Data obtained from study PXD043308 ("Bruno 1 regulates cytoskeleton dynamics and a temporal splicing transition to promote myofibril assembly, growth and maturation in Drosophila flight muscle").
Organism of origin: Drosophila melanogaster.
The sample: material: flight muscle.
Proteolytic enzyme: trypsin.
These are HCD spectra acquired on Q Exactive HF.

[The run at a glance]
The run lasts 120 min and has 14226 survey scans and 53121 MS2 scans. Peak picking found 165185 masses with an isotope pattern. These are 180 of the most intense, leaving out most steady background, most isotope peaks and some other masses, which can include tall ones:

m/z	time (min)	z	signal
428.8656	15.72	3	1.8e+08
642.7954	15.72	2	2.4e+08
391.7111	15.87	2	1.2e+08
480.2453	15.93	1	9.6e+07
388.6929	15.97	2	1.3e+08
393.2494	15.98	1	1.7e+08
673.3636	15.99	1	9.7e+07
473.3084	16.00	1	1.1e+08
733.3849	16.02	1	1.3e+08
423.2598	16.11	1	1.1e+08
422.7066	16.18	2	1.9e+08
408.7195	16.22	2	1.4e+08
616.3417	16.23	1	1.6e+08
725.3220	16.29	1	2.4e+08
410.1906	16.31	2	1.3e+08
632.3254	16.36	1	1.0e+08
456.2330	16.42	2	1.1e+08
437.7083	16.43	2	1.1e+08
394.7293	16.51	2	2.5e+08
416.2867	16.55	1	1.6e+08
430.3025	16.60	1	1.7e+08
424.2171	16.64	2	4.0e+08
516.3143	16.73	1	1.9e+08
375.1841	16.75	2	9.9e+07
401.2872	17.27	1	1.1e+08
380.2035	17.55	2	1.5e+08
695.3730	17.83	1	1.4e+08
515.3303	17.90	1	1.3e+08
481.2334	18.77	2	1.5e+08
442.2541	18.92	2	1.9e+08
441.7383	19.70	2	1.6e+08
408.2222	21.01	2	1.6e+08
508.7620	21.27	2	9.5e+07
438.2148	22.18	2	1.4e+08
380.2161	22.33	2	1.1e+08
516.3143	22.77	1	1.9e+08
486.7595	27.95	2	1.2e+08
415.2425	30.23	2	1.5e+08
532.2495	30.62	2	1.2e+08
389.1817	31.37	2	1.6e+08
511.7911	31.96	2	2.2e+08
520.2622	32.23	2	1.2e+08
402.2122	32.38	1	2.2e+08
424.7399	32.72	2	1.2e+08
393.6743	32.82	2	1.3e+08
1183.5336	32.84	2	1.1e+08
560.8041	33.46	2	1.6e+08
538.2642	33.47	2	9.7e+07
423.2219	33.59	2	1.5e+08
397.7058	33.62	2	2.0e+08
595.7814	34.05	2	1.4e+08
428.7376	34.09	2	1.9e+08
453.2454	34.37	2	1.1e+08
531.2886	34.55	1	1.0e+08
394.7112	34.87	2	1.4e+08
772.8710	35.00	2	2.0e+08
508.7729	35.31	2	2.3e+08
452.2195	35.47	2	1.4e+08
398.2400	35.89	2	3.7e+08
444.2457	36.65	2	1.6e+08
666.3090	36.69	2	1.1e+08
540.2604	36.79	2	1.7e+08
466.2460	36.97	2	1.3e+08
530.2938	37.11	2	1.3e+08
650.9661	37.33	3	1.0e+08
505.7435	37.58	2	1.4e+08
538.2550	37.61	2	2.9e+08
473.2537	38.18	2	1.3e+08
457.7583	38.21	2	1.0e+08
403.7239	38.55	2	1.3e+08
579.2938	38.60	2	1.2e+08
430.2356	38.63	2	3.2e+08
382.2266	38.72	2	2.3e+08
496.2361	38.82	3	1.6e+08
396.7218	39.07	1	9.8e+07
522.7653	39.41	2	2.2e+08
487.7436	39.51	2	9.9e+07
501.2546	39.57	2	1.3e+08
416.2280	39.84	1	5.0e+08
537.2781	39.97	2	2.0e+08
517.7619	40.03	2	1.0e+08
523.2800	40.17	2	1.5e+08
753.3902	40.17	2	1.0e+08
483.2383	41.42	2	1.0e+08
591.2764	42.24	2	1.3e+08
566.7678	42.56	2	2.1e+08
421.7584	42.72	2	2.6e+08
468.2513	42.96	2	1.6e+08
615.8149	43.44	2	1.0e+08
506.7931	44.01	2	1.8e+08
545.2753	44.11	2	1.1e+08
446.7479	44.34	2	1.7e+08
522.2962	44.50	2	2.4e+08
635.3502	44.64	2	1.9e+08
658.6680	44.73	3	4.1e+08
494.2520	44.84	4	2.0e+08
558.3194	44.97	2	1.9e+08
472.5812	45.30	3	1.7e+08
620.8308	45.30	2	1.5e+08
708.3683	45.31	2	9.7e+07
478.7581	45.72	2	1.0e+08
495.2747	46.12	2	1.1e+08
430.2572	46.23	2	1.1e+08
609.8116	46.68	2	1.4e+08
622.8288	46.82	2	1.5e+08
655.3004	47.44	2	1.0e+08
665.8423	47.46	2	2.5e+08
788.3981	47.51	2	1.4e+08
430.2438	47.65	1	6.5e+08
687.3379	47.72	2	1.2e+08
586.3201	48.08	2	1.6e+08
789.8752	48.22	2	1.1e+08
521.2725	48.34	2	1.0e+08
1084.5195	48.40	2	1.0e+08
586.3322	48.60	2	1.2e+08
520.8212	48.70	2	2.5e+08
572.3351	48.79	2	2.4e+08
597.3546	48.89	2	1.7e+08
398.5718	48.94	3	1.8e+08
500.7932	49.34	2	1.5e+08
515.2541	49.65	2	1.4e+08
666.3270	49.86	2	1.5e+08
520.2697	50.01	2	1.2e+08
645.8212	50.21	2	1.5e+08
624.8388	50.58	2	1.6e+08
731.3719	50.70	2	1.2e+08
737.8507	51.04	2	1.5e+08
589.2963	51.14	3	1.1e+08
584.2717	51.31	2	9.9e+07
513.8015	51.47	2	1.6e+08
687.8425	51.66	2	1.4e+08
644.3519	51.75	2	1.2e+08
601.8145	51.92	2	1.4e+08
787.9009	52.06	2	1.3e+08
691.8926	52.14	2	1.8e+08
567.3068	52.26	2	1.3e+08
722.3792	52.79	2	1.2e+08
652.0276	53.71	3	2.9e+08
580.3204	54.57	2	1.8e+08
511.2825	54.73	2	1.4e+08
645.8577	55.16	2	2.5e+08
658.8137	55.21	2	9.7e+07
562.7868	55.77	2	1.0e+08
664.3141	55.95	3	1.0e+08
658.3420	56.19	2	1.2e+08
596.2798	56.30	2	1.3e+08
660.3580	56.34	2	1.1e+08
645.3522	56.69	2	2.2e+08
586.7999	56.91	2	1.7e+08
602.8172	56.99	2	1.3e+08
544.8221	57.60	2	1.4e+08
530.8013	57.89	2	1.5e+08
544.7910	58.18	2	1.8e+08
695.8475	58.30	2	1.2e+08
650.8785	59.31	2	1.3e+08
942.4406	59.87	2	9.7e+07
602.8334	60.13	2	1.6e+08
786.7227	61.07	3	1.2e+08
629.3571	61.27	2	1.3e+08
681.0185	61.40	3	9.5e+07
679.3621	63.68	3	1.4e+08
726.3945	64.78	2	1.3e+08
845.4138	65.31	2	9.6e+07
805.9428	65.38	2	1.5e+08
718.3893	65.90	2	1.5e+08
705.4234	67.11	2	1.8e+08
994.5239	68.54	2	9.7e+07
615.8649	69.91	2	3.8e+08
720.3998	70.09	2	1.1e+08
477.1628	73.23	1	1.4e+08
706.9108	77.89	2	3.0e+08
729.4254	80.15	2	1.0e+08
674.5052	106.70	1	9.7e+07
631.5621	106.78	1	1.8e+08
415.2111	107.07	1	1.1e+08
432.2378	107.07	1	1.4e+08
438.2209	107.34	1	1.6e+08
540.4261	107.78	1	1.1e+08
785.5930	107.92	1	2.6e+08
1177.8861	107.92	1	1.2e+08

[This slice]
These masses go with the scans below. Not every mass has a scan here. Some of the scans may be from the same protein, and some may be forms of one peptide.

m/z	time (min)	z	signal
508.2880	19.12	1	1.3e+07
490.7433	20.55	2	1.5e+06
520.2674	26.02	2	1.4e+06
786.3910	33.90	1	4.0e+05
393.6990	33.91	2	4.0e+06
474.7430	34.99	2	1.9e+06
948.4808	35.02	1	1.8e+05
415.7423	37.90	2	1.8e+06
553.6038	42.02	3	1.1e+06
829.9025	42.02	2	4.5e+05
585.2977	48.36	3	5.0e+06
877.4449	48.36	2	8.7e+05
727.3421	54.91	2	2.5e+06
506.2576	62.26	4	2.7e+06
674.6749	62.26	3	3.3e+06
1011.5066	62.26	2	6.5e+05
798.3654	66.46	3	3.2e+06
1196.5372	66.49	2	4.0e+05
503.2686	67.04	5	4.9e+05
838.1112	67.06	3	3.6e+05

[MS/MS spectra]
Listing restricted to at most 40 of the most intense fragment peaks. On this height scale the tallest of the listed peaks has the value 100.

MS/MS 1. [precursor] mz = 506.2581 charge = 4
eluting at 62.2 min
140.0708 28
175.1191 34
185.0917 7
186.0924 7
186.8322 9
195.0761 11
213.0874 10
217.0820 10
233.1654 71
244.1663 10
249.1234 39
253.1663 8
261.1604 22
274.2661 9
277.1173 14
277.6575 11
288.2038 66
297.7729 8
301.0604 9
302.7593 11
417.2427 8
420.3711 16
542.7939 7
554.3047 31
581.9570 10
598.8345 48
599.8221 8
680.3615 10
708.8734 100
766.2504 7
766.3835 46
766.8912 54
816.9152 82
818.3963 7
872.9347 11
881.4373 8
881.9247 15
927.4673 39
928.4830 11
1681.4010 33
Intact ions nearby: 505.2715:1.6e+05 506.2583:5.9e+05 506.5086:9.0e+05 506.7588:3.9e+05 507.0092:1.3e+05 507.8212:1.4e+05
Interpretation: LFETDGYLRPFEHEIR, 0.99
Source protein: 1,4-alpha-glucan branching enzyme (AGBE-RA, U3NIM6)
What each peak is:
140.0708 28 unknown
175.1191 34 y1
185.0917 7 unknown
186.0924 7 unknown
186.8322 9 unknown
195.0761 11 unknown
213.0874 10 unknown
217.0820 10 int. TD
233.1654 71 a2
244.1663 10 unknown
249.1234 39 int. FE-CO
253.1663 8 unknown
261.1604 22 b2
274.2661 9 unknown
277.1173 14 int. FE
277.6575 11 y4^2+
288.2038 66 y2
297.7729 8 unknown
301.0604 9 unknown
302.7593 11 unknown
417.2427 8 y3
420.3711 16 unknown
542.7939 7 unknown
554.3047 31 y4
581.9570 10 unknown
598.8345 48 y9^2+
599.8221 8 unknown
680.3615 10 y10^2+
708.8734 100 y11^2+
766.2504 7 unknown
766.3835 46 y12^2+
766.8912 54 y12^2+ M+1
816.9152 82 y13^2+
818.3963 7 unknown
872.9347 11 unknown
881.4373 8 y14^2+
881.9247 15 unknown
927.4673 39 y7
928.4830 11 unknown
1681.4010 33 unknown

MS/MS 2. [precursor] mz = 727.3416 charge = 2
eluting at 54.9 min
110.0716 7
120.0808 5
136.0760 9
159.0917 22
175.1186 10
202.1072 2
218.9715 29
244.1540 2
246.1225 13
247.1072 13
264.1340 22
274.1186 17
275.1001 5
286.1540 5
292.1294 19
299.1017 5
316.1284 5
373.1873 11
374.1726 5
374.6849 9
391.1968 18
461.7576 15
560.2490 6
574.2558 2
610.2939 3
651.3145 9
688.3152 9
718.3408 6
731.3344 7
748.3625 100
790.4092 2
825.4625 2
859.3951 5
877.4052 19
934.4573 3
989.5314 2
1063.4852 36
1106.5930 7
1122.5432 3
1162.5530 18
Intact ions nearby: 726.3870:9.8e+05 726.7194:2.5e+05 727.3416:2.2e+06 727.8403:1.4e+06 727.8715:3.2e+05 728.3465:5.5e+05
Interpretation: QYVWEPPSYER, 0.99
Source protein: 1,4-alpha-glucan branching enzyme (AGBE-RA, U3NIM6)
What each peak is:
110.0716 7 unknown
120.0808 5 unknown
136.0760 9 Y immonium
159.0917 22 W immonium
175.1186 10 y1
202.1072 2 unknown
218.9715 29 unknown
244.1540 2 unknown
246.1225 13 unknown
247.1072 13 unknown
264.1340 22 a2
274.1186 17 b2-H2O
275.1001 5 b2-NH3
286.1540 5 y2-H2O
292.1294 19 b2
299.1017 5 unknown
316.1284 5 int. WE
373.1873 11 b3-H2O
374.1726 5 b3-NH3
374.6849 9 y6^2+
391.1968 18 b3
461.7576 15 unknown
560.2490 6 b4-NH3
574.2558 2 unknown
610.2939 3 unknown
651.3145 9 y5
688.3152 9 b5-H2O
718.3408 6 p-H2O^2+
731.3344 7 y6-NH3
748.3625 100 y6
790.4092 2 unknown
825.4625 2 unknown
859.3951 5 y7-H2O
877.4052 19 y7
934.4573 3 unknown
989.5314 2 unknown
1063.4852 36 y8
1106.5930 7 unknown
1122.5432 3 unknown
1162.5530 18 y9

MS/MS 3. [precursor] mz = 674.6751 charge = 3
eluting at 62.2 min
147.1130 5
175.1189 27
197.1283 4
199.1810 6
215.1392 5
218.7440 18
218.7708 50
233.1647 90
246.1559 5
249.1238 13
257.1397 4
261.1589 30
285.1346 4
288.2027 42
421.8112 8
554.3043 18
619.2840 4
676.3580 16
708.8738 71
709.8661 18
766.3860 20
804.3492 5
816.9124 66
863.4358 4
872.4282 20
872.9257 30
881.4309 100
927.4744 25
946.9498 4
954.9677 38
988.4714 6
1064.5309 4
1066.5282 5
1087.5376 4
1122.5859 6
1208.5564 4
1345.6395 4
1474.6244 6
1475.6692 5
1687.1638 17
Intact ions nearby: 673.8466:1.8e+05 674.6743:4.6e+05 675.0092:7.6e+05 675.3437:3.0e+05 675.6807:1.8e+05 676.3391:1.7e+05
The same neutral mass as scan 1, at another charge and at about the same time. The peaks in common include that scan's y1, y2, y4, y7, y11^2+, y12^2+, y13^2+ and y14^2+.
Interpretation: LFETDGYLRPFEHEIR, 0.99
Source protein: 1,4-alpha-glucan branching enzyme (AGBE-RA, U3NIM6)
What each peak is:
147.1130 5 unknown
175.1189 27 y1
197.1283 4 unknown
199.1810 6 unknown
215.1392 5 unknown
218.7440 18 unknown
218.7708 50 unknown
233.1647 90 a2
246.1559 5 unknown
249.1238 13 unknown
257.1397 4 unknown
261.1589 30 b2
285.1346 4 unknown
288.2027 42 y2
421.8112 8 unknown
554.3043 18 y4
619.2840 4 unknown
676.3580 16 unknown
708.8738 71 y11^2+
709.8661 18 unknown
766.3860 20 y12^2+
804.3492 5 unknown
816.9124 66 y13^2+
863.4358 4 unknown
872.4282 20 y14-H2O^2+
872.9257 30 y14-NH3^2+
881.4309 100 y14^2+
927.4744 25 y7
946.9498 4 unknown
954.9677 38 y15^2+
988.4714 6 unknown
1064.5309 4 unknown
1066.5282 5 unknown
1087.5376 4 unknown
1122.5859 6 unknown
1208.5564 4 unknown
1345.6395 4 unknown
1474.6244 6 unknown
1475.6692 5 unknown
1687.1638 17 unknown

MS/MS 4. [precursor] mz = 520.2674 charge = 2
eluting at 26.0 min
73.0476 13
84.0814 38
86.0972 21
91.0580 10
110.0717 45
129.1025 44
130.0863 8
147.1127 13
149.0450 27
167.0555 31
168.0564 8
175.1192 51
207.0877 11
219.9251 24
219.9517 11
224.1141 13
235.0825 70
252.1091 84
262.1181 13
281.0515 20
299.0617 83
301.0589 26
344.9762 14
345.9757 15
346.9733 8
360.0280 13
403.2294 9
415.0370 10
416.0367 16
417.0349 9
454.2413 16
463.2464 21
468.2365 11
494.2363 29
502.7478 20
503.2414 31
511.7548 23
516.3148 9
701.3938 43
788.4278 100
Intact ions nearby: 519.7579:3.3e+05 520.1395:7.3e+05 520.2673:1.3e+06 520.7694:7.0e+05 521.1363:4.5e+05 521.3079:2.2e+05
Interpretation: NHSGQLLDR, 0.99
Source protein: 1,4-alpha-glucan branching enzyme (AGBE-RA, U3NIM6)
What each peak is:
73.0476 13 unknown
84.0814 38 unknown
86.0972 21 L/I immonium
91.0580 10 unknown
110.0717 45 H immonium
129.1025 44 unknown
130.0863 8 unknown
147.1127 13 unknown
149.0450 27 unknown
167.0555 31 unknown
168.0564 8 unknown
175.1192 51 y1
207.0877 11 unknown
219.9251 24 unknown
219.9517 11 unknown
224.1141 13 a2
235.0825 70 b2-NH3
252.1091 84 b2
262.1181 13 unknown
281.0515 20 unknown
299.0617 83 unknown
301.0589 26 unknown
344.9762 14 unknown
345.9757 15 unknown
346.9733 8 unknown
360.0280 13 unknown
403.2294 9 y3
415.0370 10 unknown
416.0367 16 unknown
417.0349 9 unknown
454.2413 16 y8-H2O^2+
463.2464 21 y8^2+
468.2365 11 unknown
494.2363 29 unknown
502.7478 20 unknown
503.2414 31 unknown
511.7548 23 p-NH3^2+
516.3148 9 y4
701.3938 43 y6
788.4278 100 y7

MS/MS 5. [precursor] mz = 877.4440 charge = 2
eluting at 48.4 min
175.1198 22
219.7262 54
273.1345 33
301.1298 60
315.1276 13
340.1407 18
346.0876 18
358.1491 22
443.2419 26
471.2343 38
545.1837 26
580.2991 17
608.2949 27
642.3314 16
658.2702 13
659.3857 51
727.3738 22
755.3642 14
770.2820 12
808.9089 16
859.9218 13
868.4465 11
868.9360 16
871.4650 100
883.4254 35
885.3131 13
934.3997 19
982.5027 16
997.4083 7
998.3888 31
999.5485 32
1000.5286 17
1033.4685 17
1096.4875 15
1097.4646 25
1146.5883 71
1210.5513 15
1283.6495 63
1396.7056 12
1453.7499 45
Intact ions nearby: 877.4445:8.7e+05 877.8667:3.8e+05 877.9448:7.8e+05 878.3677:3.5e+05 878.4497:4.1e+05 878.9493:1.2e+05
Interpretation: HYGLHFQPDNSVIAR, 0.99
Source protein: 1,4-alpha-glucan branching enzyme (AGBE-RA, U3NIM6)
What each peak is:
175.1198 22 y1
219.7262 54 unknown
273.1345 33 a2
301.1298 60 b2
315.1276 13 unknown
340.1407 18 b3-H2O
346.0876 18 unknown
358.1491 22 b3
443.2419 26 a4
471.2343 38 b4
545.1837 26 unknown
580.2991 17 a5
608.2949 27 b5
642.3314 16 y11^2+
658.2702 13 unknown
659.3857 51 y6
727.3738 22 y13^2+
755.3642 14 b6
770.2820 12 unknown
808.9089 16 y14^2+
859.9218 13 unknown
868.4465 11 p-H2O^2+
868.9360 16 p-NH3^2+
871.4650 100 y8
883.4254 35 b7
885.3131 13 unknown
934.3997 19 unknown
982.5027 16 y9-NH3
997.4083 7 unknown
998.3888 31 unknown
999.5485 32 unknown
1000.5286 17 unknown
1033.4685 17 unknown
1096.4875 15 unknown
1097.4646 25 unknown
1146.5883 71 y10
1210.5513 15 unknown
1283.6495 63 y11
1396.7056 12 y12
1453.7499 45 y13

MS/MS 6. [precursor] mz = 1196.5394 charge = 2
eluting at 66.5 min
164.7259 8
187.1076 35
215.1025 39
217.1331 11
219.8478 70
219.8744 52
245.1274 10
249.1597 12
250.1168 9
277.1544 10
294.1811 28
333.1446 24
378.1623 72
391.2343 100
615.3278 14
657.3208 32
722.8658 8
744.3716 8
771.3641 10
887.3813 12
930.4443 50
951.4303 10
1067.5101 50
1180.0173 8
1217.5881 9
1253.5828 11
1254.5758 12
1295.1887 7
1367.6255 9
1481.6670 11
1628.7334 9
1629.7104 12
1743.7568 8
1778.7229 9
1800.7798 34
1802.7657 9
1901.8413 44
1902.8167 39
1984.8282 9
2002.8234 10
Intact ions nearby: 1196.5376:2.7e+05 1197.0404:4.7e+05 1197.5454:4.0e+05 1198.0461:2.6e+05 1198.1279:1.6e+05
Interpretation: DVYLTGDFNNWHWESHPFK, 0.99
Source protein: 1,4-alpha-glucan branching enzyme (AGBE-RA, U3NIM6)
What each peak is:
164.7259 8 unknown
187.1076 35 a2
215.1025 39 b2
217.1331 11 int. PF-CO
219.8478 70 unknown
219.8744 52 unknown
245.1274 10 int. PF
249.1597 12 unknown
250.1168 9 unknown
277.1544 10 y2-NH3
294.1811 28 y2
333.1446 24 unknown
378.1623 72 b3
391.2343 100 y3
615.3278 14 y5
657.3208 32 unknown
722.8658 8 unknown
744.3716 8 y6
771.3641 10 unknown
887.3813 12 unknown
930.4443 50 y7
951.4303 10 y15^2+
1067.5101 50 y8
1180.0173 8 unknown
1217.5881 9 unknown
1253.5828 11 y9
1254.5758 12 y9 M+1
1295.1887 7 unknown
1367.6255 9 y10
1481.6670 11 y11
1628.7334 9 y12
1629.7104 12 unknown
1743.7568 8 y13
1778.7229 9 unknown
1800.7798 34 y14
1802.7657 9 unknown
1901.8413 44 y15
1902.8167 39 unknown
1984.8282 9 b16-NH3
2002.8234 10 unknown

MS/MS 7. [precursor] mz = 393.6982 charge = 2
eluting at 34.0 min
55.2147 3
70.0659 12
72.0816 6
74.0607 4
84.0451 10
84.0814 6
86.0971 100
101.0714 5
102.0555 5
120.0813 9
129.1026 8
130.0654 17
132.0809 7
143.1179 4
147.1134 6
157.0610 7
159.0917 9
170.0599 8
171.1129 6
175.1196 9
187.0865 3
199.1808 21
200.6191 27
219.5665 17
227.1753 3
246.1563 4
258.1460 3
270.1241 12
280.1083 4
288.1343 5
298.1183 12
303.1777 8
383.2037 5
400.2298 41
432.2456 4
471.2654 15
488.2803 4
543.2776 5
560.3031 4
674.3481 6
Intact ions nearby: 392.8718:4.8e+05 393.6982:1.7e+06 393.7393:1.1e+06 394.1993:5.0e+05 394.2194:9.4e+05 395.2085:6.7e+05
Interpretation: EWAPGAR, 0.99
Source protein: 1,4-alpha-glucan branching enzyme (AGBE-RA, U3NIM6)
What each peak is:
55.2147 3 unknown
70.0659 12 P immonium
72.0816 6 unknown
74.0607 4 unknown
84.0451 10 E-H2O immonium
84.0814 6 unknown
86.0971 100 unknown
101.0714 5 unknown
102.0555 5 a1
120.0813 9 unknown
129.1026 8 unknown
130.0654 17 unknown
132.0809 7 unknown
143.1179 4 unknown
147.1134 6 unknown
157.0610 7 unknown
159.0917 9 W immonium
170.0599 8 unknown
171.1129 6 unknown
175.1196 9 y1
187.0865 3 unknown
199.1808 21 unknown
200.6191 27 y4^2+
219.5665 17 unknown
227.1753 3 unknown
246.1563 4 y2
258.1460 3 unknown
270.1241 12 unknown
280.1083 4 unknown
288.1343 5 a2
298.1183 12 b2-H2O
303.1777 8 y3
383.2037 5 y4-NH3
400.2298 41 y4
432.2456 4 unknown
471.2654 15 y5
488.2803 4 unknown
543.2776 5 unknown
560.3031 4 unknown
674.3481 6 unknown

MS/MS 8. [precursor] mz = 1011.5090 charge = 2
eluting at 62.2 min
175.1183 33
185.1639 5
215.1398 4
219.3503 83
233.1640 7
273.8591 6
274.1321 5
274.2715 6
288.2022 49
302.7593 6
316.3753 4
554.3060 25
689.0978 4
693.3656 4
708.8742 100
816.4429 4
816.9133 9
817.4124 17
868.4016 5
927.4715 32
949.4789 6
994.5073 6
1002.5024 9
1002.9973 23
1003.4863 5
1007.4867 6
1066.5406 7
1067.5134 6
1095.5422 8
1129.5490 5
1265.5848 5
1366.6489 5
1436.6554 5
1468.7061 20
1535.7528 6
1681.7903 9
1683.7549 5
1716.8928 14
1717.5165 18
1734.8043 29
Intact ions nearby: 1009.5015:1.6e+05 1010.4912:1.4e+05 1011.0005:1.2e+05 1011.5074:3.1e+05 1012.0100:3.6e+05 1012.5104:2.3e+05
Same neutral mass as scan 3, in a different charge state and at about the same time. The peaks in common include scan 3's y1, y2, y4, y7, y11^2+ and y13^2+.
Interpretation: LFETDGYLRPFEHEIR, 0.90
Source protein: 1,4-alpha-glucan branching enzyme (AGBE-RA, U3NIM6)
What each peak is:
175.1183 33 y1
185.1639 5 unknown
215.1398 4 unknown
219.3503 83 unknown
233.1640 7 a2
273.8591 6 unknown
274.1321 5 unknown
274.2715 6 unknown
288.2022 49 y2
302.7593 6 unknown
316.3753 4 unknown
554.3060 25 y4
689.0978 4 unknown
693.3656 4 unknown
708.8742 100 y11^2+
816.4429 4 unknown
816.9133 9 y13^2+
817.4124 17 unknown
868.4016 5 unknown
927.4715 32 y7
949.4789 6 unknown
994.5073 6 unknown
1002.5024 9 p-H2O^2+
1002.9973 23 p-NH3^2+
1003.4863 5 unknown
1007.4867 6 unknown
1066.5406 7 y8-NH3
1067.5134 6 unknown
1095.5422 8 b9
1129.5490 5 unknown
1265.5848 5 unknown
1366.6489 5 unknown
1436.6554 5 unknown
1468.7061 20 b12
1535.7528 6 unknown
1681.7903 9 unknown
1683.7549 5 unknown
1716.8928 14 unknown
1717.5165 18 unknown
1734.8043 29 b14

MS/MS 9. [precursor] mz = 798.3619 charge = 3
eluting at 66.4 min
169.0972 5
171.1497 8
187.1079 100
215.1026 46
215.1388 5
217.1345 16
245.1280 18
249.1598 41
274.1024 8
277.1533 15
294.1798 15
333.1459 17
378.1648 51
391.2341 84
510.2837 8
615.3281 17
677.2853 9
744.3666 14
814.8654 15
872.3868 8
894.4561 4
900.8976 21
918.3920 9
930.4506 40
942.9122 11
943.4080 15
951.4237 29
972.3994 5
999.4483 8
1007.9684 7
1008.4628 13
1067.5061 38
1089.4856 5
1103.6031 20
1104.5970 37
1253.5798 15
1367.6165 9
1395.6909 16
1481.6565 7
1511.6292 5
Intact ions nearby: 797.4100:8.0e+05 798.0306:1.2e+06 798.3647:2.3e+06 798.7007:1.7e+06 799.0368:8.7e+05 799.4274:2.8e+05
Interpretation: DVYLTGDFNNWHWESHPFK isolated at M+1, 0.99
Source protein: 1,4-alpha-glucan branching enzyme (AGBE-RA, U3NIM6)
What each peak is:
169.0972 5 unknown
171.1497 8 unknown
187.1079 100 a2
215.1026 46 b2
215.1388 5 int. LT
217.1345 16 int. PF-CO
245.1280 18 int. PF
249.1598 41 unknown
274.1024 8 int. TGD
277.1533 15 y2-NH3
294.1798 15 y2
333.1459 17 unknown
378.1648 51 b3
391.2341 84 y3
510.2837 8 y4-H2O
615.3281 17 y5
677.2853 9 unknown
744.3666 14 y6
814.8654 15 y12^2+
872.3868 8 y13^2+
894.4561 4 unknown
900.8976 21 y14^2+
918.3920 9 unknown
930.4506 40 y7
942.9122 11 y15-NH3^2+
943.4080 15 y15-NH3^2+ M+1
951.4237 29 y15^2+
972.3994 5 unknown
999.4483 8 y16-NH3^2+
1007.9684 7 y16^2+
1008.4628 13 y16^2+ M+1
1067.5061 38 y8
1089.4856 5 y17^2+
1103.6031 20 unknown
1104.5970 37 unknown
1253.5798 15 y9
1367.6165 9 y10
1395.6909 16 unknown
1481.6565 7 y11
1511.6292 5 unknown

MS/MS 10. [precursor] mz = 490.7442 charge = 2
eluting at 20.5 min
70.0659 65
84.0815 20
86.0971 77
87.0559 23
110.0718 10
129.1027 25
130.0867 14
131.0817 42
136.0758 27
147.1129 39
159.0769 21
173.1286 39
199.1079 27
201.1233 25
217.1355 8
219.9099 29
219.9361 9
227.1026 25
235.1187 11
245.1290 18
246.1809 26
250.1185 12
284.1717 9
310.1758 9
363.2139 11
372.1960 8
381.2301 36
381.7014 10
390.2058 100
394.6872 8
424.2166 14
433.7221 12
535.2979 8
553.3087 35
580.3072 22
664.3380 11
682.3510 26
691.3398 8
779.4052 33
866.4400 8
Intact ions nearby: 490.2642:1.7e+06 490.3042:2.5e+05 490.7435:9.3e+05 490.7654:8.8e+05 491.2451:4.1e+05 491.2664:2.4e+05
Interpretation: SANQGVNYK, 0.99
Source protein: 1,4-alpha-glucan branching enzyme (AGBE-RA, U3NIM6)
What each peak is:
70.0659 65 unknown
84.0815 20 K-NH3 immonium
86.0971 77 unknown
87.0559 23 N immonium
110.0718 10 unknown
129.1027 25 y1-H2O
130.0867 14 y1-NH3
131.0817 42 a2
136.0758 27 Y immonium
147.1129 39 y1
159.0769 21 b2
173.1286 39 unknown
199.1079 27 unknown
201.1233 25 unknown
217.1355 8 unknown
219.9099 29 unknown
219.9361 9 unknown
227.1026 25 unknown
235.1187 11 unknown
245.1290 18 unknown
246.1809 26 unknown
250.1185 12 unknown
284.1717 9 unknown
310.1758 9 y2
363.2139 11 unknown
372.1960 8 unknown
381.2301 36 unknown
381.7014 10 unknown
390.2058 100 unknown
394.6872 8 unknown
424.2166 14 y3
433.7221 12 unknown
535.2979 8 unknown
553.3087 35 unknown
580.3072 22 y5
664.3380 11 unknown
682.3510 26 unknown
691.3398 8 y6-NH3
779.4052 33 unknown
866.4400 8 unknown
Looks chimeric with: ISPETAPHK, 2+, precursor 490.26. Ions: 201.1233 -> b2, 284.1717 -> y2, 553.3087 -> y5, 682.3510 -> y6, 779.4052 -> y7, 866.4400 -> y8

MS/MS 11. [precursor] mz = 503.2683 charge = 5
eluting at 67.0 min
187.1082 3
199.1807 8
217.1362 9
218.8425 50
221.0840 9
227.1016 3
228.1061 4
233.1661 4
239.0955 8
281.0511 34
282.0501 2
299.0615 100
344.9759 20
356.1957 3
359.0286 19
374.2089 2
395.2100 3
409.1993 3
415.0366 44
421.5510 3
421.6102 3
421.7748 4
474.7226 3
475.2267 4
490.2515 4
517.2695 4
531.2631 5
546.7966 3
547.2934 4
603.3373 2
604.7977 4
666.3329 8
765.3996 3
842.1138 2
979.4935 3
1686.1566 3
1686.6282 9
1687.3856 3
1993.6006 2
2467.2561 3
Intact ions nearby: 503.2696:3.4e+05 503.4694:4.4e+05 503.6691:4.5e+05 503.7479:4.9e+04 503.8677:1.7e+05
Interpretation: MIDVAHSHGLFVLLDVVHSHASK, 0.90
Source protein: 1,4-alpha-glucan branching enzyme (AGBE-RA, U3NIM6)
What each peak is:
187.1082 3 unknown
199.1807 8 unknown
217.1362 9 a2
218.8425 50 unknown
221.0840 9 unknown
227.1016 3 unknown
228.1061 4 unknown
233.1661 4 unknown
239.0955 8 unknown
281.0511 34 unknown
282.0501 2 unknown
299.0615 100 unknown
344.9759 20 unknown
356.1957 3 unknown
359.0286 19 unknown
374.2089 2 unknown
395.2100 3 unknown
409.1993 3 unknown
415.0366 44 unknown
421.5510 3 unknown
421.6102 3 unknown
421.7748 4 unknown
474.7226 3 b9^2+
475.2267 4 b9^2+ M+1
490.2515 4 y9^2+
517.2695 4 unknown
531.2631 5 b10^2+
546.7966 3 y10^2+
547.2934 4 y10^2+ M+1
603.3373 2 y11^2+
604.7977 4 b11^2+
666.3329 8 y6
765.3996 3 y7
842.1138 2 unknown
979.4935 3 y9
1686.1566 3 unknown
1686.6282 9 unknown
1687.3856 3 unknown
1993.6006 2 unknown
2467.2561 3 unknown

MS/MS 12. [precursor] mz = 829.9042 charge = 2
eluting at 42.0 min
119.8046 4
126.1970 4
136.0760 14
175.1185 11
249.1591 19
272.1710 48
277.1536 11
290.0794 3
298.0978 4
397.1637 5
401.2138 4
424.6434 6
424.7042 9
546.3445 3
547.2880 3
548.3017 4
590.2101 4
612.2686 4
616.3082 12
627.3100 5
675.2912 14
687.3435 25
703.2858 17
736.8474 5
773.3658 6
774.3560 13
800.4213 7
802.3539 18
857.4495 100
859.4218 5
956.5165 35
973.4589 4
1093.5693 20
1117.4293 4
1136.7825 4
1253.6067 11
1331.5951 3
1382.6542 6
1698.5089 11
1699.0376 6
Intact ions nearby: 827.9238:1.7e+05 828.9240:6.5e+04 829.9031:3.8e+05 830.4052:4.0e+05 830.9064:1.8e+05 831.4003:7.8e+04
Interpretation: IYEC[+57.0215]HVGIASQEPR, 0.99
Source protein: 1,4-alpha-glucan branching enzyme (AGBE-RA, U3NIM6)
What each peak is:
119.8046 4 unknown
126.1970 4 unknown
136.0760 14 Y immonium
175.1185 11 y1
249.1591 19 a2
272.1710 48 y2
277.1536 11 b2
290.0794 3 int. EC[+57.0215]
298.0978 4 int. C[+57.0215]H
397.1637 5 int. C[+57.0215]HV
401.2138 4 y3
424.6434 6 unknown
424.7042 9 unknown
546.3445 3 unknown
547.2880 3 y10^2+
548.3017 4 unknown
590.2101 4 unknown
612.2686 4 unknown
616.3082 12 y5
627.3100 5 y11^2+
675.2912 14 a5
687.3435 25 y6
703.2858 17 b5
736.8474 5 unknown
773.3658 6 y13^2+
774.3560 13 a6
800.4213 7 y7
802.3539 18 b6
857.4495 100 y8
859.4218 5 unknown
956.5165 35 y9
973.4589 4 unknown
1093.5693 20 y10
1117.4293 4 unknown
1136.7825 4 unknown
1253.6067 11 y11
1331.5951 3 unknown
1382.6542 6 y12
1698.5089 11 unknown
1699.0376 6 unknown

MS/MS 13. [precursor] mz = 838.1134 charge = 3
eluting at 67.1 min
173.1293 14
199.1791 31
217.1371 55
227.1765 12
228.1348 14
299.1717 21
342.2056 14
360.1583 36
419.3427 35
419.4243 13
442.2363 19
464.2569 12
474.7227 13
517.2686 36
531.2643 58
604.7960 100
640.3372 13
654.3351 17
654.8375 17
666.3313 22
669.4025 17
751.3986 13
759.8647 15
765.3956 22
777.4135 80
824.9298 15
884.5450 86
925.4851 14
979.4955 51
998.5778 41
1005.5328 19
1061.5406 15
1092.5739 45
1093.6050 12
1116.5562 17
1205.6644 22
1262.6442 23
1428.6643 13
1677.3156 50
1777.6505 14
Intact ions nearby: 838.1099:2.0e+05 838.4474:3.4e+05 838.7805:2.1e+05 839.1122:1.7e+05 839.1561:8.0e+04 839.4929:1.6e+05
The same neutral mass as scan 11, in a different charge state and at about the same time. Recurring here: that scan's b9^2+, b10^2+, b11^2+, y6, y7 and y9.
Interpretation: MIDVAHSHGLFVLLDVVHSHASK, 0.99
Source protein: 1,4-alpha-glucan branching enzyme (AGBE-RA, U3NIM6)
What each peak is:
173.1293 14 unknown
199.1791 31 int. LL-CO
217.1371 55 a2
227.1765 12 int. LL
228.1348 14 unknown
299.1717 21 unknown
342.2056 14 unknown
360.1583 36 b3
419.3427 35 unknown
419.4243 13 unknown
442.2363 19 y4
464.2569 12 unknown
474.7227 13 b9^2+
517.2686 36 unknown
531.2643 58 b10^2+
604.7960 100 b11^2+
640.3372 13 unknown
654.3351 17 b12^2+
654.8375 17 b12^2+ M+1
666.3313 22 y6
669.4025 17 unknown
751.3986 13 unknown
759.8647 15 unknown
765.3956 22 y7
777.4135 80 unknown
824.9298 15 b15^2+
884.5450 86 unknown
925.4851 14 unknown
979.4955 51 y9
998.5778 41 unknown
1005.5328 19 unknown
1061.5406 15 unknown
1092.5739 45 y10
1093.6050 12 unknown
1116.5562 17 unknown
1205.6644 22 y11
1262.6442 23 unknown
1428.6643 13 unknown
1677.3156 50 unknown
1777.6505 14 unknown

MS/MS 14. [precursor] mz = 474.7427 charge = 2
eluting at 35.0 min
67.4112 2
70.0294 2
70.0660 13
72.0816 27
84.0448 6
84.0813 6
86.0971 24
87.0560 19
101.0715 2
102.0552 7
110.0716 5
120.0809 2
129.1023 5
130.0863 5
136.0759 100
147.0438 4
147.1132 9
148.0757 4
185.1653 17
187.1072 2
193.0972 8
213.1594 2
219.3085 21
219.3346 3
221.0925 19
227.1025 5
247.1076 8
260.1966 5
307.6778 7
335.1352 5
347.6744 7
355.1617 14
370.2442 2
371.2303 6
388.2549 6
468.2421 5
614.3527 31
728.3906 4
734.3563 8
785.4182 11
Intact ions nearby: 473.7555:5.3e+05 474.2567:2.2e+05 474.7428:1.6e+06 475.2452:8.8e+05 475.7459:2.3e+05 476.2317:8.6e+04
Interpretation: YGNPEQLK, 0.99
Source protein: 1,4-alpha-glucan branching enzyme (AGBE-RA, U3NIM6)
What each peak is:
67.4112 2 unknown
70.0294 2 unknown
70.0660 13 P immonium
72.0816 27 unknown
84.0448 6 E-H2O immonium
84.0813 6 K-NH3 immonium
86.0971 24 L/I immonium
87.0560 19 N immonium
101.0715 2 Q immonium
102.0552 7 E immonium
110.0716 5 unknown
120.0809 2 unknown
129.1023 5 y1-H2O
130.0863 5 y1-NH3
136.0759 100 Y immonium
147.0438 4 unknown
147.1132 9 y1
148.0757 4 unknown
185.1653 17 unknown
187.1072 2 unknown
193.0972 8 a2
213.1594 2 unknown
219.3085 21 unknown
219.3346 3 unknown
221.0925 19 b2
227.1025 5 int. PE
247.1076 8 unknown
260.1966 5 y2
307.6778 7 y5^2+
335.1352 5 b3
347.6744 7 unknown
355.1617 14 int. PEQ
370.2442 2 y3-H2O
371.2303 6 y3-NH3
388.2549 6 y3
468.2421 5 int. PEQL
614.3527 31 y5
728.3906 4 y6
734.3563 8 unknown
785.4182 11 y7

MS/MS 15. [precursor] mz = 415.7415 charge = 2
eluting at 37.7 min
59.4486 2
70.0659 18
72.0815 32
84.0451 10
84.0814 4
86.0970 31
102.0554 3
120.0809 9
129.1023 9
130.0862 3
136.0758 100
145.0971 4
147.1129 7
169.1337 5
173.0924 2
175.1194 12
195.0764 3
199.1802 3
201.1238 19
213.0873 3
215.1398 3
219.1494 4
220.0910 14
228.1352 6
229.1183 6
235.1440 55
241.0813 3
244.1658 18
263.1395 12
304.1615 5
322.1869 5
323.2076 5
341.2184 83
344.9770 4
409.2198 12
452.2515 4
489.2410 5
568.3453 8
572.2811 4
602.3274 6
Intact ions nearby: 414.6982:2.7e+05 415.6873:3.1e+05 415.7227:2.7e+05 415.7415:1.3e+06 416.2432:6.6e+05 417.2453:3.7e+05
Interpretation: YVVQPPK, 0.98
Source protein: 1,4-alpha-glucan branching enzyme (AGBE-RA, U3NIM6)
What each peak is:
59.4486 2 unknown
70.0659 18 P immonium
72.0815 32 V immonium
84.0451 10 Q-NH3 immonium
84.0814 4 K-NH3 immonium
86.0970 31 unknown
102.0554 3 unknown
120.0809 9 unknown
129.1023 9 y1-H2O
130.0862 3 y1-NH3
136.0758 100 Y immonium
145.0971 4 unknown
147.1129 7 y1
169.1337 5 unknown
173.0924 2 unknown
175.1194 12 unknown
195.0764 3 unknown
199.1802 3 unknown
201.1238 19 unknown
213.0873 3 unknown
215.1398 3 unknown
219.1494 4 unknown
220.0910 14 unknown
228.1352 6 int. VQ
229.1183 6 unknown
235.1440 55 y4^2+
241.0813 3 unknown
244.1658 18 y2
263.1395 12 b2
304.1615 5 unknown
322.1869 5 unknown
323.2076 5 y3-H2O
341.2184 83 y3
344.9770 4 unknown
409.2198 12 unknown
452.2515 4 y4-NH3
489.2410 5 unknown
568.3453 8 y5
572.2811 4 unknown
602.3274 6 unknown

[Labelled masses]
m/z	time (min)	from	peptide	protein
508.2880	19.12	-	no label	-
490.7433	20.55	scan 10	SANQGVNYK	AGBE-RA
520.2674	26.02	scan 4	NHSGQLLDR	AGBE-RA
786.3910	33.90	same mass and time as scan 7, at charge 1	EWAPGAR	AGBE-RA
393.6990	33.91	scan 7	EWAPGAR	AGBE-RA
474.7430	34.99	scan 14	YGNPEQLK	AGBE-RA
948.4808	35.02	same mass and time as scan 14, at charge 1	YGNPEQLK	AGBE-RA
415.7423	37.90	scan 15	YVVQPPK	AGBE-RA
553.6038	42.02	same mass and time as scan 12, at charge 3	IYEC[+57.0215]HVGIASQEPR	AGBE-RA
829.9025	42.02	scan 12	IYEC[+57.0215]HVGIASQEPR	AGBE-RA
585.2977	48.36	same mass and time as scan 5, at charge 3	HYGLHFQPDNSVIAR	AGBE-RA
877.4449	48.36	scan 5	HYGLHFQPDNSVIAR	AGBE-RA
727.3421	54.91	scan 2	QYVWEPPSYER	AGBE-RA
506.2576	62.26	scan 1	LFETDGYLRPFEHEIR	AGBE-RA
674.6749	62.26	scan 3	LFETDGYLRPFEHEIR	AGBE-RA
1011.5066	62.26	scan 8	LFETDGYLRPFEHEIR	AGBE-RA
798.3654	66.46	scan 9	DVYLTGDFNNWHWESHPFK isolated at M+1	AGBE-RA
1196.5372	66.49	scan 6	DVYLTGDFNNWHWESHPFK	AGBE-RA
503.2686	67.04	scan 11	MIDVAHSHGLFVLLDVVHSHASK	AGBE-RA
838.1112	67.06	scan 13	MIDVAHSHGLFVLLDVVHSHASK	AGBE-RA

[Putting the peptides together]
- Scans 1, 2, 3, 4, 5, 6, 7, 8, 9, 10, 11, 12, 13, 14 and 15: 11 peptides of 1,4-alpha-glucan branching enzyme (AGBE-RA, U3NIM6). These scans cover residues 49-64, 93-133, 166-174, 181-207, 223-236, 287-294 and 296-318 of its 724 residues.